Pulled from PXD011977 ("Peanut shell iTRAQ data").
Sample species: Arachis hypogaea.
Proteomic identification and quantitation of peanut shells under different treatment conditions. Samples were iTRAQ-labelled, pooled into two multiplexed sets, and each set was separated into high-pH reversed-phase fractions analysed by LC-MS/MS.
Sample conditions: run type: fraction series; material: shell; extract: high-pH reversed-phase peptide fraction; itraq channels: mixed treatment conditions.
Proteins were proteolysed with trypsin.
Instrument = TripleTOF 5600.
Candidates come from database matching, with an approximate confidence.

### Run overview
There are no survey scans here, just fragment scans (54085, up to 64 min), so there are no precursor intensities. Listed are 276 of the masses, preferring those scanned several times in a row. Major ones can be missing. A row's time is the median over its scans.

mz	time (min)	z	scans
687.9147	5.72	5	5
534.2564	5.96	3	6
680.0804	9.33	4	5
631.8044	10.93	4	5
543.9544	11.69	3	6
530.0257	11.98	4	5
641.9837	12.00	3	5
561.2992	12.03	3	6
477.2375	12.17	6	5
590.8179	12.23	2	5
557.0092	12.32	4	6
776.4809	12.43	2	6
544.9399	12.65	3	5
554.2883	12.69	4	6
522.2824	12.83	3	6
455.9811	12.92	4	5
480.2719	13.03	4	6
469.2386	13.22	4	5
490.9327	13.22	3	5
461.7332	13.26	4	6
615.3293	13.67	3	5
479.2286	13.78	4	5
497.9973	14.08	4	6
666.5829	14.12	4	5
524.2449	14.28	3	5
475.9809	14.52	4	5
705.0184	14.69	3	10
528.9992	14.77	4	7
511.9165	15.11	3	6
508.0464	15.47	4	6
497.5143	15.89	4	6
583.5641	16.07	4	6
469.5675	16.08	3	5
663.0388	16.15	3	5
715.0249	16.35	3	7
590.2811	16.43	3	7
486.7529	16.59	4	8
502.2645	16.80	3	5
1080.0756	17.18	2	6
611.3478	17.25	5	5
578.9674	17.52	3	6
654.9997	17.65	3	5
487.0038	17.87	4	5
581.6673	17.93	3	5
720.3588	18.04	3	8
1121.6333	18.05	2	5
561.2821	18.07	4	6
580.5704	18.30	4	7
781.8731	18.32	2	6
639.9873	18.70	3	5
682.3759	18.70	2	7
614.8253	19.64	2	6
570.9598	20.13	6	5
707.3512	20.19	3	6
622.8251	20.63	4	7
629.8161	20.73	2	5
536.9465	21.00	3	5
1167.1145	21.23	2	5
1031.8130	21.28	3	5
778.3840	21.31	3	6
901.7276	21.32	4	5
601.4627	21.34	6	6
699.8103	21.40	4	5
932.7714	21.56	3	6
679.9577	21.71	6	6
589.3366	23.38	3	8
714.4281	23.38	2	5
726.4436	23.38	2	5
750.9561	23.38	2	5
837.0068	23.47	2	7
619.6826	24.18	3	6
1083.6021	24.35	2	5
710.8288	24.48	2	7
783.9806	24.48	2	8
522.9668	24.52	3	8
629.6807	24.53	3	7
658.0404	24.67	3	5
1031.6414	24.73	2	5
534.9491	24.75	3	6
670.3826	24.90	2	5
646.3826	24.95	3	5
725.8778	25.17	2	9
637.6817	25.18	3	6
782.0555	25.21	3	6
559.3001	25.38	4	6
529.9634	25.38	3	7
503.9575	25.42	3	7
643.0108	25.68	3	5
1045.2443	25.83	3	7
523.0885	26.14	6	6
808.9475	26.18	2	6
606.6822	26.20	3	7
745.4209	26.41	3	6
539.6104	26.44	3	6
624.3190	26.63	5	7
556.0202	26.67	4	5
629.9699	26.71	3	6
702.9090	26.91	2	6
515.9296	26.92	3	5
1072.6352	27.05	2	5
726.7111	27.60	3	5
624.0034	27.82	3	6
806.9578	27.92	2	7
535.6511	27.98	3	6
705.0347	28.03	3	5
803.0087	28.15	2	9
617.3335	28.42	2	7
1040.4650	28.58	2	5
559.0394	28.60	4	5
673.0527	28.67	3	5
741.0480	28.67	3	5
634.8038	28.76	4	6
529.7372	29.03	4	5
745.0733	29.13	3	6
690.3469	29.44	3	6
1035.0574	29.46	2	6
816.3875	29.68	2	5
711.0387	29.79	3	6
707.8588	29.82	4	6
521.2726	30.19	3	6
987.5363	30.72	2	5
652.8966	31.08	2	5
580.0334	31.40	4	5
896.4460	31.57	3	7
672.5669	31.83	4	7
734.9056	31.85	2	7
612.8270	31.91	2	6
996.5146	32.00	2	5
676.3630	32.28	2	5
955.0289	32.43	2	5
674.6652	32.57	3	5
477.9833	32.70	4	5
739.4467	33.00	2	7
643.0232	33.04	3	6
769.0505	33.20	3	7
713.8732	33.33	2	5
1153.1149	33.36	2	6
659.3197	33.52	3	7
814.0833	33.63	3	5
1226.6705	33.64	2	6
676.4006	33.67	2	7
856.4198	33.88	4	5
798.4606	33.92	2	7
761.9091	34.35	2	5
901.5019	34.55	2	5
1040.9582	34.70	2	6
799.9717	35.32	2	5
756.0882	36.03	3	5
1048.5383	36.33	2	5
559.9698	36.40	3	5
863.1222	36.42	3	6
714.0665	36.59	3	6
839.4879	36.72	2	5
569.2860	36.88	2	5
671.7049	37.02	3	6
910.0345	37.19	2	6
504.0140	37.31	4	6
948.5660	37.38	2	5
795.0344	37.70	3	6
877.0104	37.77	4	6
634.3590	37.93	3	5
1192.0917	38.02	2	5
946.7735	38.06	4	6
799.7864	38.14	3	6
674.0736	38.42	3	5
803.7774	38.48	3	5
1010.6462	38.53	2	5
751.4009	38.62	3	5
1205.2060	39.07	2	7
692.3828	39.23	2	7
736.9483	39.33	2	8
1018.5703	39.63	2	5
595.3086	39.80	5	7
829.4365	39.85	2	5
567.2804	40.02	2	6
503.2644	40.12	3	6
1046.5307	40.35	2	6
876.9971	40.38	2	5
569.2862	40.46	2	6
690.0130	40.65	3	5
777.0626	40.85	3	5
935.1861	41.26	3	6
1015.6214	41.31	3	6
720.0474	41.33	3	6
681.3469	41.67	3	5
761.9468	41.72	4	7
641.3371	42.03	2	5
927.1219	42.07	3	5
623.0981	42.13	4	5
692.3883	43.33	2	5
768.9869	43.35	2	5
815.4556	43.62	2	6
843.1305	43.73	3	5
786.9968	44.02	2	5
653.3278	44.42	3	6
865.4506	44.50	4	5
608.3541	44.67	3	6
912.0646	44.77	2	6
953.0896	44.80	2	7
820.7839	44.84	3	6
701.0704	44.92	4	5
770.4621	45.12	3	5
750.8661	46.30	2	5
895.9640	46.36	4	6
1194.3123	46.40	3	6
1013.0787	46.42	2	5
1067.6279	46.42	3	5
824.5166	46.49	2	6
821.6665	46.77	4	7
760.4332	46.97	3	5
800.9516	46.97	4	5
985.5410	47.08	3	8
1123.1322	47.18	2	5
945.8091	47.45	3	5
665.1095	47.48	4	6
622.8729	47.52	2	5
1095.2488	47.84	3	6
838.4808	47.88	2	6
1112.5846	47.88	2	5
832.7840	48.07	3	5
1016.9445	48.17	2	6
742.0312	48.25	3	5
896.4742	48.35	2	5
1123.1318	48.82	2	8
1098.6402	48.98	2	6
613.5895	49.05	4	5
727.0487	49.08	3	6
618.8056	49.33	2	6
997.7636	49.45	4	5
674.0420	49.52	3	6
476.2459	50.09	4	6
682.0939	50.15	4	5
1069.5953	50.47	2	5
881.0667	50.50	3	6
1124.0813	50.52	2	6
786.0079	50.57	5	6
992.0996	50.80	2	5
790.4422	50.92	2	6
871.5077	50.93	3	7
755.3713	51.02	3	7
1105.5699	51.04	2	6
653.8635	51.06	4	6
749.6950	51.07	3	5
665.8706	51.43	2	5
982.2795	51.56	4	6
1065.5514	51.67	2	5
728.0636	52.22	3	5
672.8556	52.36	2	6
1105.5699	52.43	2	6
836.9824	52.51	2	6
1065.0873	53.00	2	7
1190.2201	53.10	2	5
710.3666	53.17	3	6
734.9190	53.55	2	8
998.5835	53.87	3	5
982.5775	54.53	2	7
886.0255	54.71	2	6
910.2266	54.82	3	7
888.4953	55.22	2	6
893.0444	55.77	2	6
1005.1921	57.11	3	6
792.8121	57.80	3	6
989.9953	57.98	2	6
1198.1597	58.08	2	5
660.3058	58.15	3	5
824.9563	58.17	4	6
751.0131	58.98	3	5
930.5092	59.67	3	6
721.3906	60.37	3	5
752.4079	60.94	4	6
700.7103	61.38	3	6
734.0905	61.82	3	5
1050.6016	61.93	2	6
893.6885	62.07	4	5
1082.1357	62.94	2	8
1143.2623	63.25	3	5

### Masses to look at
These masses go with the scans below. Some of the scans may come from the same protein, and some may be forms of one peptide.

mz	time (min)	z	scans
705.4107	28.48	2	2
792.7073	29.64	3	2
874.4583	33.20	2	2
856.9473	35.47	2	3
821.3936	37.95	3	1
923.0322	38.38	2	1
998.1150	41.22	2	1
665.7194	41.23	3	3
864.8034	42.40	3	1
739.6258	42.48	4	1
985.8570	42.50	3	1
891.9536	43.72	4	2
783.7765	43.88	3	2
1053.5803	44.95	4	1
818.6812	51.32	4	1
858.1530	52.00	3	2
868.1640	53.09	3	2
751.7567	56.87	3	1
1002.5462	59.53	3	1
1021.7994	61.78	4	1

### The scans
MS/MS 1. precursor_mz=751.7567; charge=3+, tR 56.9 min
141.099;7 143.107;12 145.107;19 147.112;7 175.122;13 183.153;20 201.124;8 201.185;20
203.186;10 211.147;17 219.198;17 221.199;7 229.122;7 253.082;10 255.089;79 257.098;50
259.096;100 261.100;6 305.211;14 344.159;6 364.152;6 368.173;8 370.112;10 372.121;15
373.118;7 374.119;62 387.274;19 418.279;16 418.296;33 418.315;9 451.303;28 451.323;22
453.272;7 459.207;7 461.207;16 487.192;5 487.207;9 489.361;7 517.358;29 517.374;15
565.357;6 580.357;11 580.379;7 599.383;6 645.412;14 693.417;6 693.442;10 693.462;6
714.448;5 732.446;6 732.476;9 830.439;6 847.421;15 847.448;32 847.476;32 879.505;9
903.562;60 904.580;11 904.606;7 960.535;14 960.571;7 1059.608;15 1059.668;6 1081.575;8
Labelled peaks:
m/z 175.12: y1 +R
m/z 387.27: y3 +VL
m/z 847.48: y7
m/z 960.54: y8 +I
m/z 1059.61: y9 +V
m/z 418.30: b1 +[iTRAQ8plex]-L
m/z 517.36: b2 +V
m/z 645.41: b3 +Q
m/z 732.45: b4 +S
m/z 879.51: b5 +F
m/z 1081.58: b7 +SN[Deamidated]
m/z 830.44: y7-NH3
m/z 714.45: b4-H2O
m/z 489.36: a2
m/z 305.21: cleaved tag
Peptide call: [iTRAQ8plex]-LVQSFSN[Deamidated]LVIPTFDVLR
How sure: 90%
Alternatives: none found

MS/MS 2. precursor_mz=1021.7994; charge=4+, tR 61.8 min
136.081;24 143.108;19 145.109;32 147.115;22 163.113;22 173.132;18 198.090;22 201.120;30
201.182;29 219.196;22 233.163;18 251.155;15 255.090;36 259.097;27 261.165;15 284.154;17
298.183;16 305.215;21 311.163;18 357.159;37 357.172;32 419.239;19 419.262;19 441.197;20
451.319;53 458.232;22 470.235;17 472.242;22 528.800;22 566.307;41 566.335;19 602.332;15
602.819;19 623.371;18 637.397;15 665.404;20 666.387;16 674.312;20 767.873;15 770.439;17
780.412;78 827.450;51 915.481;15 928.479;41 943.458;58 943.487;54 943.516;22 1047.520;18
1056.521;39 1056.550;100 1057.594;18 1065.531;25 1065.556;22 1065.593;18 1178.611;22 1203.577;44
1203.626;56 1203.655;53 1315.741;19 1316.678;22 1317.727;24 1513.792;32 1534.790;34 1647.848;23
Labelled peaks:
m/z 451.32: y1 +K[iTRAQ8plex]
m/z 623.37: y3 +GD
m/z 770.44: y4 +F
m/z 827.45: y5 +G
m/z 1065.56: y7 +HT
m/z 1534.79: y11
m/z 419.26: b1 +[iTRAQ8plex]-N
m/z 566.34: b2 +F
m/z 665.40: b3 +V
m/z 780.41: b4 +D
m/z 943.49: b5 +Y
m/z 1056.55: b6 +I
m/z 1203.63: b7 +F
m/z 1513.79: b10-H2O
m/z 637.40: a3
m/z 357.16: int. PMQ
m/z 305.22: cleaved tag
Peptide call: [iTRAQ8plex]-NFVDYIFLQSLEVAQSYDLPMQIHTGFGDK[iTRAQ8plex]
How sure: 90%
Alternatives: none found

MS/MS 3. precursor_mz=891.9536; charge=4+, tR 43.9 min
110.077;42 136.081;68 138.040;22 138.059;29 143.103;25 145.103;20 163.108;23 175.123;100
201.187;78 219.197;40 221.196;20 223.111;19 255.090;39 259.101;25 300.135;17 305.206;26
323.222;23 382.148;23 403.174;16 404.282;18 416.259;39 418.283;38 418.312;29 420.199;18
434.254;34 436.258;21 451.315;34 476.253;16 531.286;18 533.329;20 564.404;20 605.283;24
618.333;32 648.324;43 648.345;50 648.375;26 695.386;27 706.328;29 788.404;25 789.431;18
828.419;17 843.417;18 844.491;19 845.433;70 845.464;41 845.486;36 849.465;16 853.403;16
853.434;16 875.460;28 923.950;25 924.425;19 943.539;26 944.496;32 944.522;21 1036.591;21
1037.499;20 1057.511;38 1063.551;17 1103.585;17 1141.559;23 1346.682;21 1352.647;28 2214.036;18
Labelled peaks:
m/z 416.26: y3 +QIR
m/z 531.29: y4 +D
m/z 845.43: y8
m/z 944.52: y9 +V
m/z 2214.04: y21
m/z 434.25: b1 +[iTRAQ8plex]-E
m/z 533.33: b2 +V
m/z 648.35: b3 +D
m/z 943.54: b6 +PVV
m/z 1057.51: b16++
m/z 828.42: y8-NH3
m/z 1352.65: y25-NH3++
m/z 1141.56: b18-H2O++
m/z 476.25: int. VVYN
Peptide call: [iTRAQ8plex]-EVDPVVYNMLHEDPGNVSYSAVGGLSDQIR
How sure: 90%
Alternatives: none found

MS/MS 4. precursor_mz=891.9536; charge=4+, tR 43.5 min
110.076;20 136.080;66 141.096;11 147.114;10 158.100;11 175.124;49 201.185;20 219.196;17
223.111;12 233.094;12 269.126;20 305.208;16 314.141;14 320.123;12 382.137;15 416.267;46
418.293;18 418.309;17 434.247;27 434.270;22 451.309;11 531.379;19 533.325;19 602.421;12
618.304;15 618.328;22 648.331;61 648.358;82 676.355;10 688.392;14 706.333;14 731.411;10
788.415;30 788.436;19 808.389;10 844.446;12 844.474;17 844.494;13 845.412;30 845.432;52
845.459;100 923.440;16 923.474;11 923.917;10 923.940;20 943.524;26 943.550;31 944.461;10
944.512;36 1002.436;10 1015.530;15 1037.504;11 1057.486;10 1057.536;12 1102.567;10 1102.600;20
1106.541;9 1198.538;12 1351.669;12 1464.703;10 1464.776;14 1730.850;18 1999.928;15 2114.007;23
Same precursor as scan 3 and at about the same time. The peaks in common include that scan's b1, b2, b3, b6, y3 and y9.
Labelled peaks:
m/z 416.27: y3 +QIR
m/z 618.33: y5 +SD
m/z 731.41: y6 +L
m/z 788.44: y7 +G
m/z 845.46: y8 +G
m/z 944.51: y9 +V
m/z 1102.60: y11 +SA
m/z 434.25: b1 +[iTRAQ8plex]-E
m/z 533.33: b2 +V
m/z 648.36: b3 +D
m/z 844.47: b5 +PV
m/z 943.55: b6 +V
m/z 1351.67: b9 +YNM
m/z 1464.78: b10 +L
m/z 1730.85: b12 +HE
m/z 923.44: b13++ +D
m/z 2114.01: b16 +PGN
m/z 269.13: int. PGN
m/z 382.14: int. HED
m/z 923.94: b13++ iso1
Peptide call: [iTRAQ8plex]-EVDPVVYNMLHEDPGNVSYSAVGGLSDQIR
How sure: 99%
Alternatives: none found

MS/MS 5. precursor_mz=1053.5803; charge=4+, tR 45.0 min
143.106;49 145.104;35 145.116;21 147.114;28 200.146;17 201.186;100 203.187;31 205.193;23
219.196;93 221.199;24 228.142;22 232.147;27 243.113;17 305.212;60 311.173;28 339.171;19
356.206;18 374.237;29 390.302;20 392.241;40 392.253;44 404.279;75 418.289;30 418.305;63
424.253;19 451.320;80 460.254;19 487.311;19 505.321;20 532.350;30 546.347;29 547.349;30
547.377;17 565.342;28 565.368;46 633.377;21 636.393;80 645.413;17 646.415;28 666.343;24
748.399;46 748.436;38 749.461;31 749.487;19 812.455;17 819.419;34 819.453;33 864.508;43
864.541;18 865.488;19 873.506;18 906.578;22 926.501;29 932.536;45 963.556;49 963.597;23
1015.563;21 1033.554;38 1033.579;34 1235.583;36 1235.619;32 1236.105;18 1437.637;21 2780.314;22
Labelled peaks:
m/z 451.32: y1 +K[iTRAQ8plex]
m/z 565.37: y2 +N
m/z 636.39: y3 +A
m/z 749.49: y4 +I
m/z 864.51: y5 +D
m/z 404.28: b1 +[iTRAQ8plex]-V
m/z 532.35: b2 +Q
m/z 633.38: b3 +T
m/z 748.40: b4 +D
m/z 819.45: b5 +A
m/z 932.54: b6 +L
m/z 1033.58: b7 +T
m/z 1235.62: b17++
m/z 2780.31: b20 +PVN
m/z 547.35: y2-H2O
m/z 424.25: y5-NH3++
m/z 1015.56: b7-H2O
m/z 311.17: int. PVN
m/z 305.21: cleaved tag
Peptide call: [iTRAQ8plex]-VQTDALTPDMDK[iTRAQ8plex]MDNADPVNLQNLVDIANK[iTRAQ8plex]
How sure: 90%
Alternatives: none found

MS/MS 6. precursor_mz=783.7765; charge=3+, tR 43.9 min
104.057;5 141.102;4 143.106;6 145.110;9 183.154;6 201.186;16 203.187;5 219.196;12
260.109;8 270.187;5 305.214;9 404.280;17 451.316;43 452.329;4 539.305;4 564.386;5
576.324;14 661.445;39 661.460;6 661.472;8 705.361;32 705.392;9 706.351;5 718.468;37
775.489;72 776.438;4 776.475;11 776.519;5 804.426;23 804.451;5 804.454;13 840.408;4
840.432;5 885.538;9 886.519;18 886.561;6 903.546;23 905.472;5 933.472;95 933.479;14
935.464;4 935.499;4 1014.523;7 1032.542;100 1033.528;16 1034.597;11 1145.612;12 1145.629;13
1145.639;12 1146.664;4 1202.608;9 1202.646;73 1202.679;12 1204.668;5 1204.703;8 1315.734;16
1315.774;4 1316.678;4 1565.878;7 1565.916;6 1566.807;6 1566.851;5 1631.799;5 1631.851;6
Labelled peaks:
m/z 451.32: y1 +K[iTRAQ8plex]
m/z 661.46: y3 +PL
m/z 718.47: y4 +G
m/z 775.49: y5 +G
m/z 903.55: y6 +Q
m/z 1034.60: y7 +M
m/z 1204.70: y9 +GL
m/z 404.28: b1 +[iTRAQ8plex]-V
m/z 576.32: b3 +GD
m/z 705.36: b4 +E
m/z 804.45: b5 +V
m/z 933.48: b6 +E
m/z 1032.54: b7 +V
m/z 1145.64: b8 +L
m/z 1202.65: b9 +G
m/z 1315.73: b10 +L
m/z 1631.85: b13 +MQG
m/z 886.52: y6-NH3
m/z 1014.52: b7-H2O
m/z 776.44: a5
Peptide call: [iTRAQ8plex]-VGDEVEVLGLMQGGPLK[iTRAQ8plex]
How sure: 99%
Alternatives: none found

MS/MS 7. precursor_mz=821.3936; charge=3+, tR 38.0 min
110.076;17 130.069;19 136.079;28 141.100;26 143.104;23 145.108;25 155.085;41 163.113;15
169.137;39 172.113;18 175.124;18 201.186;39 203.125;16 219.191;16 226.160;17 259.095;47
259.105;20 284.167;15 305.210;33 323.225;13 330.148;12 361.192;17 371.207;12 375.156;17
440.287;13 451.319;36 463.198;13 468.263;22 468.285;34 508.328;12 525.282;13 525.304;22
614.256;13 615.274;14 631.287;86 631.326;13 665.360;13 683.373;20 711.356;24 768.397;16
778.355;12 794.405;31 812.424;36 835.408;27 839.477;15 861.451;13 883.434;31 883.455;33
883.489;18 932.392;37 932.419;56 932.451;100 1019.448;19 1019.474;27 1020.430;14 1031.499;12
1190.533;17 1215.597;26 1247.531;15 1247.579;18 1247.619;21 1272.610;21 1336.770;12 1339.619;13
Labelled peaks:
m/z 631.29: y6
m/z 778.36: y7 +F
m/z 932.45: y9 +PG
m/z 1019.47: y10 +S
m/z 1215.60: y12 +PV
m/z 1272.61: y13 +G
m/z 525.30: b2 +[iTRAQ8plex]-YG
m/z 812.42: b4 +WT
m/z 883.46: b5 +A
m/z 1247.58: b8 +FC[Carbamidomethyl]G
m/z 794.41: b4-H2O
m/z 440.29: a1
m/z 683.37: a3
m/z 305.21: cleaved tag
Peptide call: [iTRAQ8plex]-YGWTAFC[Carbamidomethyl]GPVSPGFPAAC[Carbamidomethyl]GR
How sure: 90%
Alternatives: none found

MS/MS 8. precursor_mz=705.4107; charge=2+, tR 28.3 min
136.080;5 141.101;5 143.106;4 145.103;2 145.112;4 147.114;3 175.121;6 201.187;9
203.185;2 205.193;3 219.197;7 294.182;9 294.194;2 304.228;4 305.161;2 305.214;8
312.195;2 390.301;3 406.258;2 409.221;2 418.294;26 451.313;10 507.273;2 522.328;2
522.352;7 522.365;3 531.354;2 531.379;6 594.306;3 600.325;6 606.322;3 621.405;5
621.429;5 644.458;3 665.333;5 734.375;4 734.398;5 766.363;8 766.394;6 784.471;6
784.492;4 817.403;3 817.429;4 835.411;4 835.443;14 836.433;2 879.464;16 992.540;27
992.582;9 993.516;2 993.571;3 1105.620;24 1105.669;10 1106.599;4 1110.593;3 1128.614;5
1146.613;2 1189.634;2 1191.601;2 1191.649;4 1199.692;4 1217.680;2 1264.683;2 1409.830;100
Labelled peaks:
m/z 175.12: y1 +R
m/z 507.27: y5
m/z 594.31: y6 +S
m/z 665.33: y7 +A
m/z 766.39: y8 +T
m/z 879.46: y9 +L
m/z 992.54: y10 +I
m/z 418.29: b1 +[iTRAQ8plex]-I
m/z 531.38: b2 +I
m/z 644.46: b3 +L
m/z 305.16: y2-NH3
m/z 390.30: a1
m/z 1409.83: precursor
m/z 305.21: cleaved tag
Peptide call: [iTRAQ8plex]-IILTASGGAFR
How sure: 99%
Alternatives: none found

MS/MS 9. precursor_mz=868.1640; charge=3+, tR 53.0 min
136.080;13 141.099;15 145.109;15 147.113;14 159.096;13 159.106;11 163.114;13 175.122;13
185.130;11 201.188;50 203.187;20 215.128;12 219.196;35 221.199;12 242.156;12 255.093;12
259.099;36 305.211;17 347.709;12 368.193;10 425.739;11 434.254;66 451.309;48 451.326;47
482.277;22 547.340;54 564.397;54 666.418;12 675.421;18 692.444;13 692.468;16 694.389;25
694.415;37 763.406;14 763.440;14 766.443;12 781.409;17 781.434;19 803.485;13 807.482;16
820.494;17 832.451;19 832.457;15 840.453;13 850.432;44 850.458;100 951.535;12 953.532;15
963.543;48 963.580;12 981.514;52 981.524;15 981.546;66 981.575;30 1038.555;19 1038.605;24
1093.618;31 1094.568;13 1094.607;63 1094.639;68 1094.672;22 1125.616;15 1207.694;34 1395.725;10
Labelled peaks:
m/z 451.33: y1 +K[iTRAQ8plex]
m/z 564.40: y2 +L
m/z 692.47: y3 +Q
m/z 1038.61: y6 +SMQ
m/z 434.25: b1 +[iTRAQ8plex]-E
m/z 547.34: b2 +L
m/z 694.42: b3 +F
m/z 781.43: b4 +S
m/z 981.55: b6 +SI
m/z 1094.64: b7 +L
m/z 675.42: y3-NH3
m/z 803.49: y4-NH3
m/z 763.44: b4-H2O
m/z 850.46: b5-H2O
m/z 963.54: b6-H2O
m/z 666.42: a3
m/z 185.13: int. LA
m/z 305.21: cleaved tag
Peptide call: [iTRAQ8plex]-ELFSSILLAGGTASMQQLK[iTRAQ8plex]
How sure: 99%
Alternatives: none found

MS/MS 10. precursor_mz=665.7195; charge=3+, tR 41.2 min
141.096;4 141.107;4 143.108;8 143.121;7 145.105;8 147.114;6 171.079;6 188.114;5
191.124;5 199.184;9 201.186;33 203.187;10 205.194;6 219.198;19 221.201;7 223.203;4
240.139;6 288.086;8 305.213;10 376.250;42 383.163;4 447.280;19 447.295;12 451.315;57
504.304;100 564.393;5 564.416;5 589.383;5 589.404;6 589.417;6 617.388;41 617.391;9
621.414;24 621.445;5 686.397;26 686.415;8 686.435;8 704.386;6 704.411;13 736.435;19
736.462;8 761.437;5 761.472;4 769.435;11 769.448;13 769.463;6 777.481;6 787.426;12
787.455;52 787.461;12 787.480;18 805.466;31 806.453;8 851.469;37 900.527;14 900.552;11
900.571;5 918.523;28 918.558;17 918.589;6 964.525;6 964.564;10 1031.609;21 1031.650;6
Labelled peaks:
m/z 451.32: y1 +K[iTRAQ8plex]
m/z 564.39: y2 +L
m/z 621.41: y3 +G
m/z 736.46: y4 +D
m/z 851.47: y5 +D
m/z 964.56: y6 +I
m/z 376.25: b1 +[iTRAQ8plex]-A
m/z 447.28: b2 +A
m/z 504.30: b3 +G
m/z 617.39: b4 +I
m/z 704.41: b5 +S
m/z 805.47: b6 +T
m/z 918.56: b7 +L
m/z 1031.65: b8 +L
m/z 686.42: b5-H2O
m/z 787.46: b6-H2O
m/z 900.55: b7-H2O
m/z 305.21: cleaved tag
Peptide call: [iTRAQ8plex]-AAGISTLLIDDGLK[iTRAQ8plex]
How sure: 99%
Alternatives: none found

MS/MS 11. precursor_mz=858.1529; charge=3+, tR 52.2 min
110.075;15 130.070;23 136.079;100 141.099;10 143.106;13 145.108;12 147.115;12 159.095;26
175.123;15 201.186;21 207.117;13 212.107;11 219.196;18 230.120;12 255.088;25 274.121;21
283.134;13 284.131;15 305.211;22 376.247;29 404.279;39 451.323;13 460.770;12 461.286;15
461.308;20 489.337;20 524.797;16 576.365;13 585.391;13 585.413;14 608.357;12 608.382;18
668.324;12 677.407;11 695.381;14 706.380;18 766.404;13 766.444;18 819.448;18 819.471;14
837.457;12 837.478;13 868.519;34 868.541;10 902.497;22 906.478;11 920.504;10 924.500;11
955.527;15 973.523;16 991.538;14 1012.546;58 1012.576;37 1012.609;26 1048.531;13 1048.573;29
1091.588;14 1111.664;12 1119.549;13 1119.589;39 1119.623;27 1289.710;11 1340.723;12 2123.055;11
Labelled peaks:
m/z 585.41: y5
m/z 868.52: y8 +PAD
m/z 1012.58: y10 +GS
m/z 1111.66: y11 +V
m/z 376.25: b1 +[iTRAQ8plex]-A
m/z 489.34: b2 +L
m/z 706.38: b4 +C[Carbamidomethyl]G
m/z 819.47: b5 +L
m/z 920.50: b6 +T
m/z 991.54: b7 +A
m/z 1048.57: b8 +G
m/z 1119.62: b9 +A
m/z 1289.71: b11 +IG
m/z 902.50: b6-H2O
m/z 305.21: cleaved tag
Peptide call: [iTRAQ8plex]-ALC[Carbamidomethyl]GLTAGAIGATVGSPADLALIR
How sure: 99%
Alternatives: none found

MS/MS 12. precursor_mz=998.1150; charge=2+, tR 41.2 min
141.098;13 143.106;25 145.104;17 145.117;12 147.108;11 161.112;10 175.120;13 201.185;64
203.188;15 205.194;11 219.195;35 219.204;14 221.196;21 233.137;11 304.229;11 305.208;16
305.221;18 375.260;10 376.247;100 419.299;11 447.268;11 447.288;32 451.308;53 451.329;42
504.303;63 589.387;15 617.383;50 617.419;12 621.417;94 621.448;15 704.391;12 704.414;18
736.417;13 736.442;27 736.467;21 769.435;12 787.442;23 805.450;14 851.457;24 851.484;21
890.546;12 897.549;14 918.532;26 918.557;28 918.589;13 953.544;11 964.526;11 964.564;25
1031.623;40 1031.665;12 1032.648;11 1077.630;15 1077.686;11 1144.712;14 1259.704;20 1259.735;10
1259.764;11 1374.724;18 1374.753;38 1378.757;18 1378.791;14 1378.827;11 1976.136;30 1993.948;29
The same neutral mass as scan 10, at another charge and at about the same time. Recurring here: scan 10's b4, b5, b6, b7, y1, y3, y5 and y6.
Labelled peaks:
m/z 451.31: y1 +K[iTRAQ8plex]
m/z 621.42: y3 +GL
m/z 736.44: y4 +D
m/z 851.48: y5 +D
m/z 964.56: y6 +I
m/z 1077.63: y7 +L
m/z 1378.83: y10 +STL
m/z 376.25: b1 +[iTRAQ8plex]-A
m/z 447.29: b2 +A
m/z 504.30: b3 +G
m/z 617.38: b4 +I
m/z 704.41: b5 +S
m/z 805.45: b6 +T
m/z 918.56: b7 +L
m/z 1031.62: b8 +L
m/z 1144.71: b9 +I
m/z 1259.76: b10 +D
m/z 1374.75: b11 +D
m/z 787.44: b6-H2O
m/z 419.30: a2
m/z 305.21: cleaved tag
Peptide call: [iTRAQ8plex]-AAGISTLLIDDGLK[iTRAQ8plex]
How sure: 99%
Alternatives: none found

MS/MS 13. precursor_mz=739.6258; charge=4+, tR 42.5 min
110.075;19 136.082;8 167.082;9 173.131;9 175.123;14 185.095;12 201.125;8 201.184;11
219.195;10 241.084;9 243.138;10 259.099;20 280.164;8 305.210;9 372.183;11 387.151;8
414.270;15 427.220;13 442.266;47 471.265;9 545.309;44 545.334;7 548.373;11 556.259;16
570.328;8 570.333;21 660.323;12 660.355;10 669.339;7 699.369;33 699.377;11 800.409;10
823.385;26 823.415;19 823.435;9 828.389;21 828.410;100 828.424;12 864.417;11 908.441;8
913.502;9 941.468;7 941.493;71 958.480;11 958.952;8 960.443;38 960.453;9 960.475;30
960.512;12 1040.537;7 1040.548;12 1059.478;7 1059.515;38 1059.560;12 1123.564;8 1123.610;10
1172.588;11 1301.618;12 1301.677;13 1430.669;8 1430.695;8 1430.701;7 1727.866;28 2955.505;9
Labelled peaks:
m/z 545.31: y4
m/z 660.36: y5 +D
m/z 823.42: y6 +Y
m/z 960.48: y7 +H
m/z 1301.68: y10 +EIV
m/z 1430.70: y11 +E
m/z 1727.87: y14 +PSL
m/z 958.48: y16++ +TS
m/z 442.27: b1 +[iTRAQ8plex]-H
m/z 570.33: b2 +Q
m/z 699.38: b3 +E
m/z 828.41: b4 +E
m/z 941.49: b5 +L
m/z 1040.55: b6 +V
m/z 1123.61: b7-H2O
m/z 414.27: a1
m/z 913.50: a5
m/z 2955.51: precursor
m/z 387.15: int. QEE
m/z 427.22: int. PSLE
m/z 556.26: int. PSLEE
m/z 669.34: int. PSLEEI
m/z 305.21: cleaved tag
Peptide call: [iTRAQ8plex]-HQEELVTSPSLEEIVHYDLWAR
How sure: 99%
Alternatives: none found

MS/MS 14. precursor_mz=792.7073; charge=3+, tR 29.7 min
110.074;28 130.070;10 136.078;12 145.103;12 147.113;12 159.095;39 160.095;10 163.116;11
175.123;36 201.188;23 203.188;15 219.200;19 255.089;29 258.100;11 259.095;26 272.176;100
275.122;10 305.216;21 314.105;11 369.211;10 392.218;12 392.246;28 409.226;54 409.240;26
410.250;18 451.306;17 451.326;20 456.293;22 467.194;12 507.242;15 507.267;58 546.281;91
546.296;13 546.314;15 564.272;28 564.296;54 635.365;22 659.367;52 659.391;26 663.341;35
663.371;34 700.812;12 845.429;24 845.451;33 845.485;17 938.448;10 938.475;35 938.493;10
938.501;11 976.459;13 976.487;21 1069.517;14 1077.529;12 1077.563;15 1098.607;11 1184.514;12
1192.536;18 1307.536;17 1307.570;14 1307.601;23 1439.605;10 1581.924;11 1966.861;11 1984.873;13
Labelled peaks:
m/z 272.18: y2 +PR
m/z 409.23: y3 +H
m/z 546.30: y4 +H
m/z 659.37: y5 +L
m/z 845.45: y6 +W
m/z 976.49: y7 +M
m/z 1077.53: y8 +T
m/z 1307.60: y10 +DD
m/z 1984.87: y16
m/z 392.25: b1 +[iTRAQ8plex]-S
m/z 507.27: b2 +N[Deamidated]
m/z 564.30: b3 +G
m/z 663.37: b4 +V
m/z 938.49: b6 +QF
m/z 1069.52: b7 +M
m/z 1966.86: y16-H2O
m/z 546.28: b3-H2O
m/z 635.37: a4
m/z 275.12: int. HH
m/z 110.07: immonium H
Peptide call: [iTRAQ8plex]-SN[Deamidated]GVQFMDDTMWLHHPR
How sure: 99%
Alternatives: none found

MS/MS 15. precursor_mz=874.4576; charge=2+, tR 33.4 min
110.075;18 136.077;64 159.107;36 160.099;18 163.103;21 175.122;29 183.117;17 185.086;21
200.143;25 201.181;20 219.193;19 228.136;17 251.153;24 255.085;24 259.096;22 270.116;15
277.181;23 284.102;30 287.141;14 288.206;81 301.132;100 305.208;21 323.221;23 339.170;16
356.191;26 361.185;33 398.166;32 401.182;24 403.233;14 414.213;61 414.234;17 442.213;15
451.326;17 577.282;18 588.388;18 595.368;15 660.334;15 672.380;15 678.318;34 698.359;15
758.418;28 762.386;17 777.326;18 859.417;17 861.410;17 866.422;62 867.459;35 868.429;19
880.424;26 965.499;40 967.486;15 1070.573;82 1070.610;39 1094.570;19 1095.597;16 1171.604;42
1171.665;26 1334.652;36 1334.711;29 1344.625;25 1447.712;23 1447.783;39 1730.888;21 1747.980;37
Labelled peaks:
m/z 175.12: y1 +R
m/z 1070.57: y10
m/z 1334.71: y12 +YT
m/z 1447.78: y13 +L
m/z 301.13: b2 +YH
m/z 414.21: b3 +L
m/z 577.28: b4 +Y
m/z 678.32: b5 +T
m/z 110.08: immonium H
m/z 136.08: immonium Y
Peptide call: YHLYTPAEVEAVISR
How sure: 55%
Alternatives: none found

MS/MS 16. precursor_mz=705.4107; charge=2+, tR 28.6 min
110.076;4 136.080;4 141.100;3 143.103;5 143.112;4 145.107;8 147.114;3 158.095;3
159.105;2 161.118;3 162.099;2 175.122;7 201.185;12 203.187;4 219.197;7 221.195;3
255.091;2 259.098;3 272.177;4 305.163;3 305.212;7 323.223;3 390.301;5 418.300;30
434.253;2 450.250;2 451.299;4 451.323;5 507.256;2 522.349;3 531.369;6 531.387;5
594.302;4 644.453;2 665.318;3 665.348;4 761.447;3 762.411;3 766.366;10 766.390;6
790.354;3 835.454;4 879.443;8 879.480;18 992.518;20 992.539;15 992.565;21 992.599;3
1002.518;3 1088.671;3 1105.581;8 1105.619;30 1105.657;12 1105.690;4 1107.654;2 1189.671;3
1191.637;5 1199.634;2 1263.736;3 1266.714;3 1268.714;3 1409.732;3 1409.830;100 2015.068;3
The same precursor as scan 8 and at about the same time. Shared peaks include scan 8's b1, b2, y1, y6, y7, y8 and y9.
Labelled peaks:
m/z 175.12: y1 +R
m/z 450.25: y4 +GAF
m/z 594.30: y6 +SG
m/z 665.35: y7 +A
m/z 766.39: y8 +T
m/z 879.48: y9 +L
m/z 992.57: y10 +I
m/z 418.30: b1 +[iTRAQ8plex]-I
m/z 531.39: b2 +I
m/z 1088.67: b9
m/z 158.10: y1-NH3
m/z 305.16: y2-NH3
m/z 390.30: a1
Peptide call: [iTRAQ8plex]-IILTASGGAFR
How sure: 99%
Alternatives: none found

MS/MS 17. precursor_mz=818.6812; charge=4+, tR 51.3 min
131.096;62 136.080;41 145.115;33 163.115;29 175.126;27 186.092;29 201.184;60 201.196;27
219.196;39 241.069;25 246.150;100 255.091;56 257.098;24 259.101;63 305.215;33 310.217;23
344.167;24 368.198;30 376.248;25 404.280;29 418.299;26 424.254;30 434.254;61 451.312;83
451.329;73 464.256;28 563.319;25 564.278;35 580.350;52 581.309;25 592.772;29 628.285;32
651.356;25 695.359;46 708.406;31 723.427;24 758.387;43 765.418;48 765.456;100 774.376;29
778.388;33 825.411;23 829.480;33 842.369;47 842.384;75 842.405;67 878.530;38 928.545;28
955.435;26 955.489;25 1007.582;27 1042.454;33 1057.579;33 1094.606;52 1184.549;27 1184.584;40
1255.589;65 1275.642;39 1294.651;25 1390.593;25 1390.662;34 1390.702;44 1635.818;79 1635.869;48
Labelled peaks:
m/z 451.31: y1 +K[iTRAQ8plex]
m/z 580.35: y2 +E
m/z 708.41: y3 +Q
m/z 878.53: y5 +LG
m/z 1007.58: y6 +E
m/z 1094.61: y7 +S
m/z 434.25: b1 +[iTRAQ8plex]-E
m/z 695.36: b3 +FN
m/z 842.41: b4 +M[Oxidation]
m/z 955.49: b5 +I
m/z 1184.55: b8 +DGG
m/z 1255.59: b9 +A
m/z 563.32: b2-H2O
m/z 424.25: int. NPVL
Peptide call: [iTRAQ8plex]-EFNM[Oxidation]IDGGAAAGNPVLVSLSELGQEK[iTRAQ8plex] selected as M+1
How sure: 65%
Alternatives: [iTRAQ8plex]-EFNM[Oxidation]IDGGAAAGN[Deamidated]PVLVSLSELGQEK[iTRAQ8plex] - 25%
Deamidation and a 13C precursor both add about 1 Da.

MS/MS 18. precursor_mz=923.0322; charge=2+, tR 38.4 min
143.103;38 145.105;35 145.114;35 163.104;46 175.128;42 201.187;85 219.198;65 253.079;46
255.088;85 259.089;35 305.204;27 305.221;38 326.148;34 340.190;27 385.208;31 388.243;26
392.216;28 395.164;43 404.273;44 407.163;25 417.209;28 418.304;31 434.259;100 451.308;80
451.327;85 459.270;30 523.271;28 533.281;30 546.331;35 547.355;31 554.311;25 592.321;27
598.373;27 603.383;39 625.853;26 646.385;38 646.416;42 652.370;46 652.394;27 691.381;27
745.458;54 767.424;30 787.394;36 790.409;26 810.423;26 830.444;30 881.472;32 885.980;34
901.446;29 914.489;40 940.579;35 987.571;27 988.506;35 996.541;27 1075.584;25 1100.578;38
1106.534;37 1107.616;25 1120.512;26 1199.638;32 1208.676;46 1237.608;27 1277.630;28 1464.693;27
Labelled peaks:
m/z 451.33: y1 +K[iTRAQ8plex]
m/z 652.39: y3 +NS
m/z 767.42: y4 +D
m/z 914.49: y5 +F
m/z 1100.58: y6 +W
m/z 1199.64: y7 +V
m/z 434.26: b1 +[iTRAQ8plex]-E
m/z 646.42: b3 +IV
Peptide call: [iTRAQ8plex]-EIVVWFDNSK[iTRAQ8plex]
How sure: 99%
Alternatives: none found

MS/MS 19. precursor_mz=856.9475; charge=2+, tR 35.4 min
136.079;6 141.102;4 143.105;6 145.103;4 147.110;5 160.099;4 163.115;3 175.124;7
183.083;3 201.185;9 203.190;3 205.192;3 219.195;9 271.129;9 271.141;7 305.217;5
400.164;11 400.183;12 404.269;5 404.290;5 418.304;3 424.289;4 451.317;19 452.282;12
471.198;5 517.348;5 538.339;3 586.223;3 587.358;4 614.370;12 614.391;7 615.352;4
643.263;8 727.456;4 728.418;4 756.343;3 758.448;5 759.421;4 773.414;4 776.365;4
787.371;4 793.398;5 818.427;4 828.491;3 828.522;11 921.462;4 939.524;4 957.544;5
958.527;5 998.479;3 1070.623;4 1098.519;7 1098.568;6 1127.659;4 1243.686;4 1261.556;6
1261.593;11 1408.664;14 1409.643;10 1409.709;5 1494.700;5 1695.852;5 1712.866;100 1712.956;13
Labelled peaks:
m/z 793.40: y6
m/z 1098.52: y9 +TGF
m/z 1261.59: y10 +Y
m/z 452.28: b1 +[iTRAQ8plex]-F
m/z 615.35: b2 +Y
m/z 773.41: b4 +TG
m/z 776.37: y6-NH3
m/z 424.29: a1
m/z 587.36: a2
m/z 1712.87: precursor
Peptide call: [iTRAQ8plex]-FYTGFPVYC[Carbamidomethyl]VR
How sure: 90%
Alternatives: none found

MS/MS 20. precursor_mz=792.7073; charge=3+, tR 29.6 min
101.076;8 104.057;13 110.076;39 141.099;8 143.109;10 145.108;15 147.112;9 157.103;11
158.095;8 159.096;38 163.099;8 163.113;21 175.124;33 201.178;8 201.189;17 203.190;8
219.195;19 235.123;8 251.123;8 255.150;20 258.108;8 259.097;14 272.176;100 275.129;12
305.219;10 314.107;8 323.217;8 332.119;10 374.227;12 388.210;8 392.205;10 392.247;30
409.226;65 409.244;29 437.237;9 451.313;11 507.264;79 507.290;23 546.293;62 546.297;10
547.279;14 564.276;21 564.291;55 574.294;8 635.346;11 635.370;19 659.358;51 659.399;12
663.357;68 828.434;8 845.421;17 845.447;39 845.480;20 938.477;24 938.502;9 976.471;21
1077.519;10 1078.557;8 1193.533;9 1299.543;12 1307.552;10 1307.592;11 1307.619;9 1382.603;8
The same precursor as scan 14 and at about the same time. Recurring here: that scan's y2, y3, y4, y5, y6, y7, y8 and y10.
Labelled peaks:
m/z 272.18: y2 +PR
m/z 409.23: y3 +H
m/z 546.29: y4 +H
m/z 659.36: y5 +L
m/z 845.45: y6 +W
m/z 976.47: y7 +M
m/z 1077.52: y8 +T
m/z 1307.59: y10 +DD
m/z 392.25: b1 +[iTRAQ8plex]-S
m/z 507.26: b2 +N[Deamidated]
m/z 564.29: b3 +G
m/z 663.36: b4 +V
m/z 938.48: b6 +QF
m/z 158.10: y1-NH3
m/z 392.21: y3-NH3
m/z 828.43: y6-NH3
m/z 1382.60: b10-H2O
m/z 388.21: int. LHH
Peptide call: [iTRAQ8plex]-SN[Deamidated]GVQFMDDTMWLHHPR
How sure: 99%
Alternatives: none found

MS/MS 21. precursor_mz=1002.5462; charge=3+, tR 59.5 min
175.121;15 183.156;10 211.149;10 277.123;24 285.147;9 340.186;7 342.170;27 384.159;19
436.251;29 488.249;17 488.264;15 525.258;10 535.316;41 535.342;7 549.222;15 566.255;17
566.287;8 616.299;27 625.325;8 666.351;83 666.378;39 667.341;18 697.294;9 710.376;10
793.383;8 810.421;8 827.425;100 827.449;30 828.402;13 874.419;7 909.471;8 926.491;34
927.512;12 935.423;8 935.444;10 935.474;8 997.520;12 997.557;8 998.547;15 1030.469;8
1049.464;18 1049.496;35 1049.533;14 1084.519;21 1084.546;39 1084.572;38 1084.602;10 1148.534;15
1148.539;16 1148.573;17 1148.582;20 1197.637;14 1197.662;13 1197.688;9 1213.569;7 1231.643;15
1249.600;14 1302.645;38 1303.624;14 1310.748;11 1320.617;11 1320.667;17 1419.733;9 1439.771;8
Labelled peaks:
m/z 175.12: y1 +R
m/z 488.26: y4 +QGQ
m/z 827.43: y7 +PLE
m/z 926.49: y8 +V
m/z 997.56: y9 +A
m/z 1084.57: y10 +S
m/z 1197.66: y11 +I
m/z 1310.75: y12 +L
m/z 1439.77: y13 +E
m/z 436.25: b1 +[iTRAQ8plex]-M
m/z 535.32: b2 +V
m/z 666.35: b3 +M
m/z 935.47: b6 +PGD
m/z 1049.50: b7 +N
m/z 1148.57: b8 +V
m/z 1249.60: b9 +T
m/z 1320.67: b10 +A
m/z 1419.73: b11 +V
m/z 810.42: y7-NH3
m/z 909.47: y8-NH3
m/z 1302.65: b10-H2O
m/z 1303.62: b10-NH3
m/z 340.19: int. PLE
Peptide call: [iTRAQ8plex]-MVMPGDNVTAVFELISAVPLEQGQR
How sure: 99%
Alternatives: none found

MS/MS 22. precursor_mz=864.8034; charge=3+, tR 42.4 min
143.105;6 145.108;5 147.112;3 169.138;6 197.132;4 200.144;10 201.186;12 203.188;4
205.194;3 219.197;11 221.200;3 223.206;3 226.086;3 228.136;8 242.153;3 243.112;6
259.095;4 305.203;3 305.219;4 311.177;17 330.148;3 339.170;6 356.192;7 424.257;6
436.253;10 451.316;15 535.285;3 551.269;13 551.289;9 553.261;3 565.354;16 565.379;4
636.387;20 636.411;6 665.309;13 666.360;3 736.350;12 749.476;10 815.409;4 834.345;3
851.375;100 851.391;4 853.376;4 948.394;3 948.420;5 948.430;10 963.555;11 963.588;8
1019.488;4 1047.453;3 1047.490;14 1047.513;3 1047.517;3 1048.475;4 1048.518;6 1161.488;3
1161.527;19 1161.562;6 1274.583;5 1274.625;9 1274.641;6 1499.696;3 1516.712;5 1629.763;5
Against scan 5, the neutral mass is about 1618.90 Da lighter. The peaks in common include scan 5's y1, y2, y3 and y4.
Labelled peaks:
m/z 451.32: y1 +K[iTRAQ8plex]
m/z 565.35: y2 +N
m/z 636.39: y3 +A
m/z 749.48: y4 +I
m/z 963.59: y6 +VD
m/z 436.25: b1 +[iTRAQ8plex]-M
m/z 551.29: b2 +D
m/z 736.35: b4 +NA
m/z 851.39: b5 +D
m/z 948.43: b6 +P
m/z 1047.51: b7 +V
m/z 1161.56: b8 +N
m/z 1274.64: b9 +L
m/z 1516.71: b11 +QN
m/z 834.35: b5-NH3
m/z 1499.70: b11-NH3
m/z 356.19: int. NLQ
m/z 424.26: int. PVNL
m/z 666.36: int. PVNLQN
Peptide call: [iTRAQ8plex]-MDNADPVNLQNLVDIANK[iTRAQ8plex]
How sure: 99%
Alternatives: none found

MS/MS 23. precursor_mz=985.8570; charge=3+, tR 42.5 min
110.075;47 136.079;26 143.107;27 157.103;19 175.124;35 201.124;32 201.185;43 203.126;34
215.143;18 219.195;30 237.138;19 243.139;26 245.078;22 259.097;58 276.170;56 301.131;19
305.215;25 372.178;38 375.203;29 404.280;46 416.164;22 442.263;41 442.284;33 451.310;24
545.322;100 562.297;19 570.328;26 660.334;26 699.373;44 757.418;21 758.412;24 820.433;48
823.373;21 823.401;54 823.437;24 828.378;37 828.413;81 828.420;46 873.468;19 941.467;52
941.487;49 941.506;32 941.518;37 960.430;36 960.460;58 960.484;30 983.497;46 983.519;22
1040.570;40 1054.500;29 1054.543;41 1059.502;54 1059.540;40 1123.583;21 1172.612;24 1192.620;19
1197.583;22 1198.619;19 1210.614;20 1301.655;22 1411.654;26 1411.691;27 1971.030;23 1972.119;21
Same neutral mass as scan 13, at another charge and at about the same time. Shared peaks include scan 13's b3, b4, b5, b6, y4, y6, y7 and y10.
Labelled peaks:
m/z 545.32: y4
m/z 660.33: y5 +D
m/z 823.40: y6 +Y
m/z 960.46: y7 +H
m/z 1059.54: y8 +V
m/z 1172.61: y9 +I
m/z 1301.66: y10 +E
m/z 442.26: b1 +[iTRAQ8plex]-H
m/z 570.33: b2 +Q
m/z 699.37: b3 +E
m/z 828.41: b4 +E
m/z 941.51: b5 +L
m/z 1040.57: b6 +V
m/z 1123.58: b7-H2O
m/z 562.30: b7-H2O++
m/z 1210.61: b8-H2O
m/z 1197.58: b18-NH3++
Peptide call: [iTRAQ8plex]-HQEELVTSPSLEEIVHYDLWAR
How sure: 99%
Alternatives: none found

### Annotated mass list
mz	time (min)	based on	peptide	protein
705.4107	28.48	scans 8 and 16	[iTRAQ8plex]-IILTASGGAFR	1-deoxy-D-xylulose-5-phosphate reductoisomerase (A0A445EQ23)
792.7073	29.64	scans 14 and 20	[iTRAQ8plex]-SN[Deamidated]GVQFMDDTMWLHHPR	Uncharacterized protein (A0A445CYG4)
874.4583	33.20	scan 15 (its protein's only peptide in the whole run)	YHLYTPAEVEAVISR (uncertain)	Proteasome alpha-type subunits domain-containing protein (A0A444XVQ8), if the peptide is right (rests on one peptide)
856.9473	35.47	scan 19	[iTRAQ8plex]-FYTGFPVYC[Carbamidomethyl]VR	Mitochondrial dicarboxylate/tricarboxylate transporter DTC (A0A444XBQ4)
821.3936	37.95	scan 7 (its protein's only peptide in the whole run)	[iTRAQ8plex]-YGWTAFC[Carbamidomethyl]GPVSPGFPAAC[Carbamidomethyl]GR	chitinase (A0A445EX96) (rests on one peptide)
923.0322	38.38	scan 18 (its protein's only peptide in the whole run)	[iTRAQ8plex]-EIVVWFDNSK[iTRAQ8plex]	Rieske domain-containing protein (A0A445E4W2) (rests on one peptide)
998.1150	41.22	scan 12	[iTRAQ8plex]-AAGISTLLIDDGLK[iTRAQ8plex]	GS catalytic domain-containing protein (A0A445E722)
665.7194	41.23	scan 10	[iTRAQ8plex]-AAGISTLLIDDGLK[iTRAQ8plex]	GS catalytic domain-containing protein (A0A445E722)
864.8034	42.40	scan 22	[iTRAQ8plex]-MDNADPVNLQNLVDIANK[iTRAQ8plex]	Patatin (A0A444WVN5)
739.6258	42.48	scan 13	[iTRAQ8plex]-HQEELVTSPSLEEIVHYDLWAR	1-deoxy-D-xylulose-5-phosphate reductoisomerase (A0A445EQ23)
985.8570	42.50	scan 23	[iTRAQ8plex]-HQEELVTSPSLEEIVHYDLWAR	1-deoxy-D-xylulose-5-phosphate reductoisomerase (A0A445EQ23)
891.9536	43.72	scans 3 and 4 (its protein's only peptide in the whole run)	[iTRAQ8plex]-EVDPVVYNMLHEDPGNVSYSAVGGLSDQIR	AAA+ ATPase domain-containing protein (A0A445CK35) (rests on one peptide)
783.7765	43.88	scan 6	[iTRAQ8plex]-VGDEVEVLGLMQGGPLK[iTRAQ8plex]	Elongation factor Tu (A0A444YGW9)
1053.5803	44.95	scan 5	[iTRAQ8plex]-VQTDALTPDMDK[iTRAQ8plex]MDNADPVNLQNLVDIANK[iTRAQ8plex]	Patatin (A0A444WVN5)
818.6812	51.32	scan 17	[iTRAQ8plex]-EFNM[Oxidation]IDGGAAAGNPVLVSLSELGQEK[iTRAQ8plex] selected as M+1 (uncertain)	Patatin (A0A444WVN5)
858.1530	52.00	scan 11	[iTRAQ8plex]-ALC[Carbamidomethyl]GLTAGAIGATVGSPADLALIR	Mitochondrial dicarboxylate/tricarboxylate transporter DTC (A0A444XBQ4)
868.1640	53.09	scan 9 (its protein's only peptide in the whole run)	[iTRAQ8plex]-ELFSSILLAGGTASMQQLK[iTRAQ8plex]	Actin-related protein 4 (A0A444XDK0) (rests on one peptide)
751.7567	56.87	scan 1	[iTRAQ8plex]-LVQSFSN[Deamidated]LVIPTFDVLR	Patatin (A0A444WVN5)
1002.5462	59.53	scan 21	[iTRAQ8plex]-MVMPGDNVTAVFELISAVPLEQGQR	Elongation factor Tu (A0A444YGW9)
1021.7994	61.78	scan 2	[iTRAQ8plex]-NFVDYIFLQSLEVAQSYDLPMQIHTGFGDK[iTRAQ8plex]	GS catalytic domain-containing protein (A0A445E722)

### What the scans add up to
- Scans 1, 5, 17 and 22: 4 peptides of Patatin (Ahy_Scaffold1g107416, A0A444WVN5). These scans cover residues 137-153, 203-228 and 325-354 of its 406 residues.
- Scans 2, 10 and 12: 2 peptides of GS catalytic domain-containing protein (Ahy_A02g005534, A0A445E722). These scans cover residues 92-105 and 203-232 of its 828 residues.
- Scans 6 and 21: 2 peptides of Elongation factor Tu (Ahy_B06g080075, A0A444YGW9). These scans cover residues 297-313 and 410-434 of its 454 residues.
- Scans 8, 13, 16 and 23: 2 peptides of 1-deoxy-D-xylulose-5-phosphate reductoisomerase (Ahy_A01g001970, A0A445EQ23). These scans cover residues 246-256 and 435-456 of its 473 residues.
- Scans 11 and 19: 2 peptides of Mitochondrial dicarboxylate/tricarboxylate transporter DTC (Ahy_B10g106520, A0A444XBQ4). These scans cover residues 113-136 and 268-278 of its 302 residues.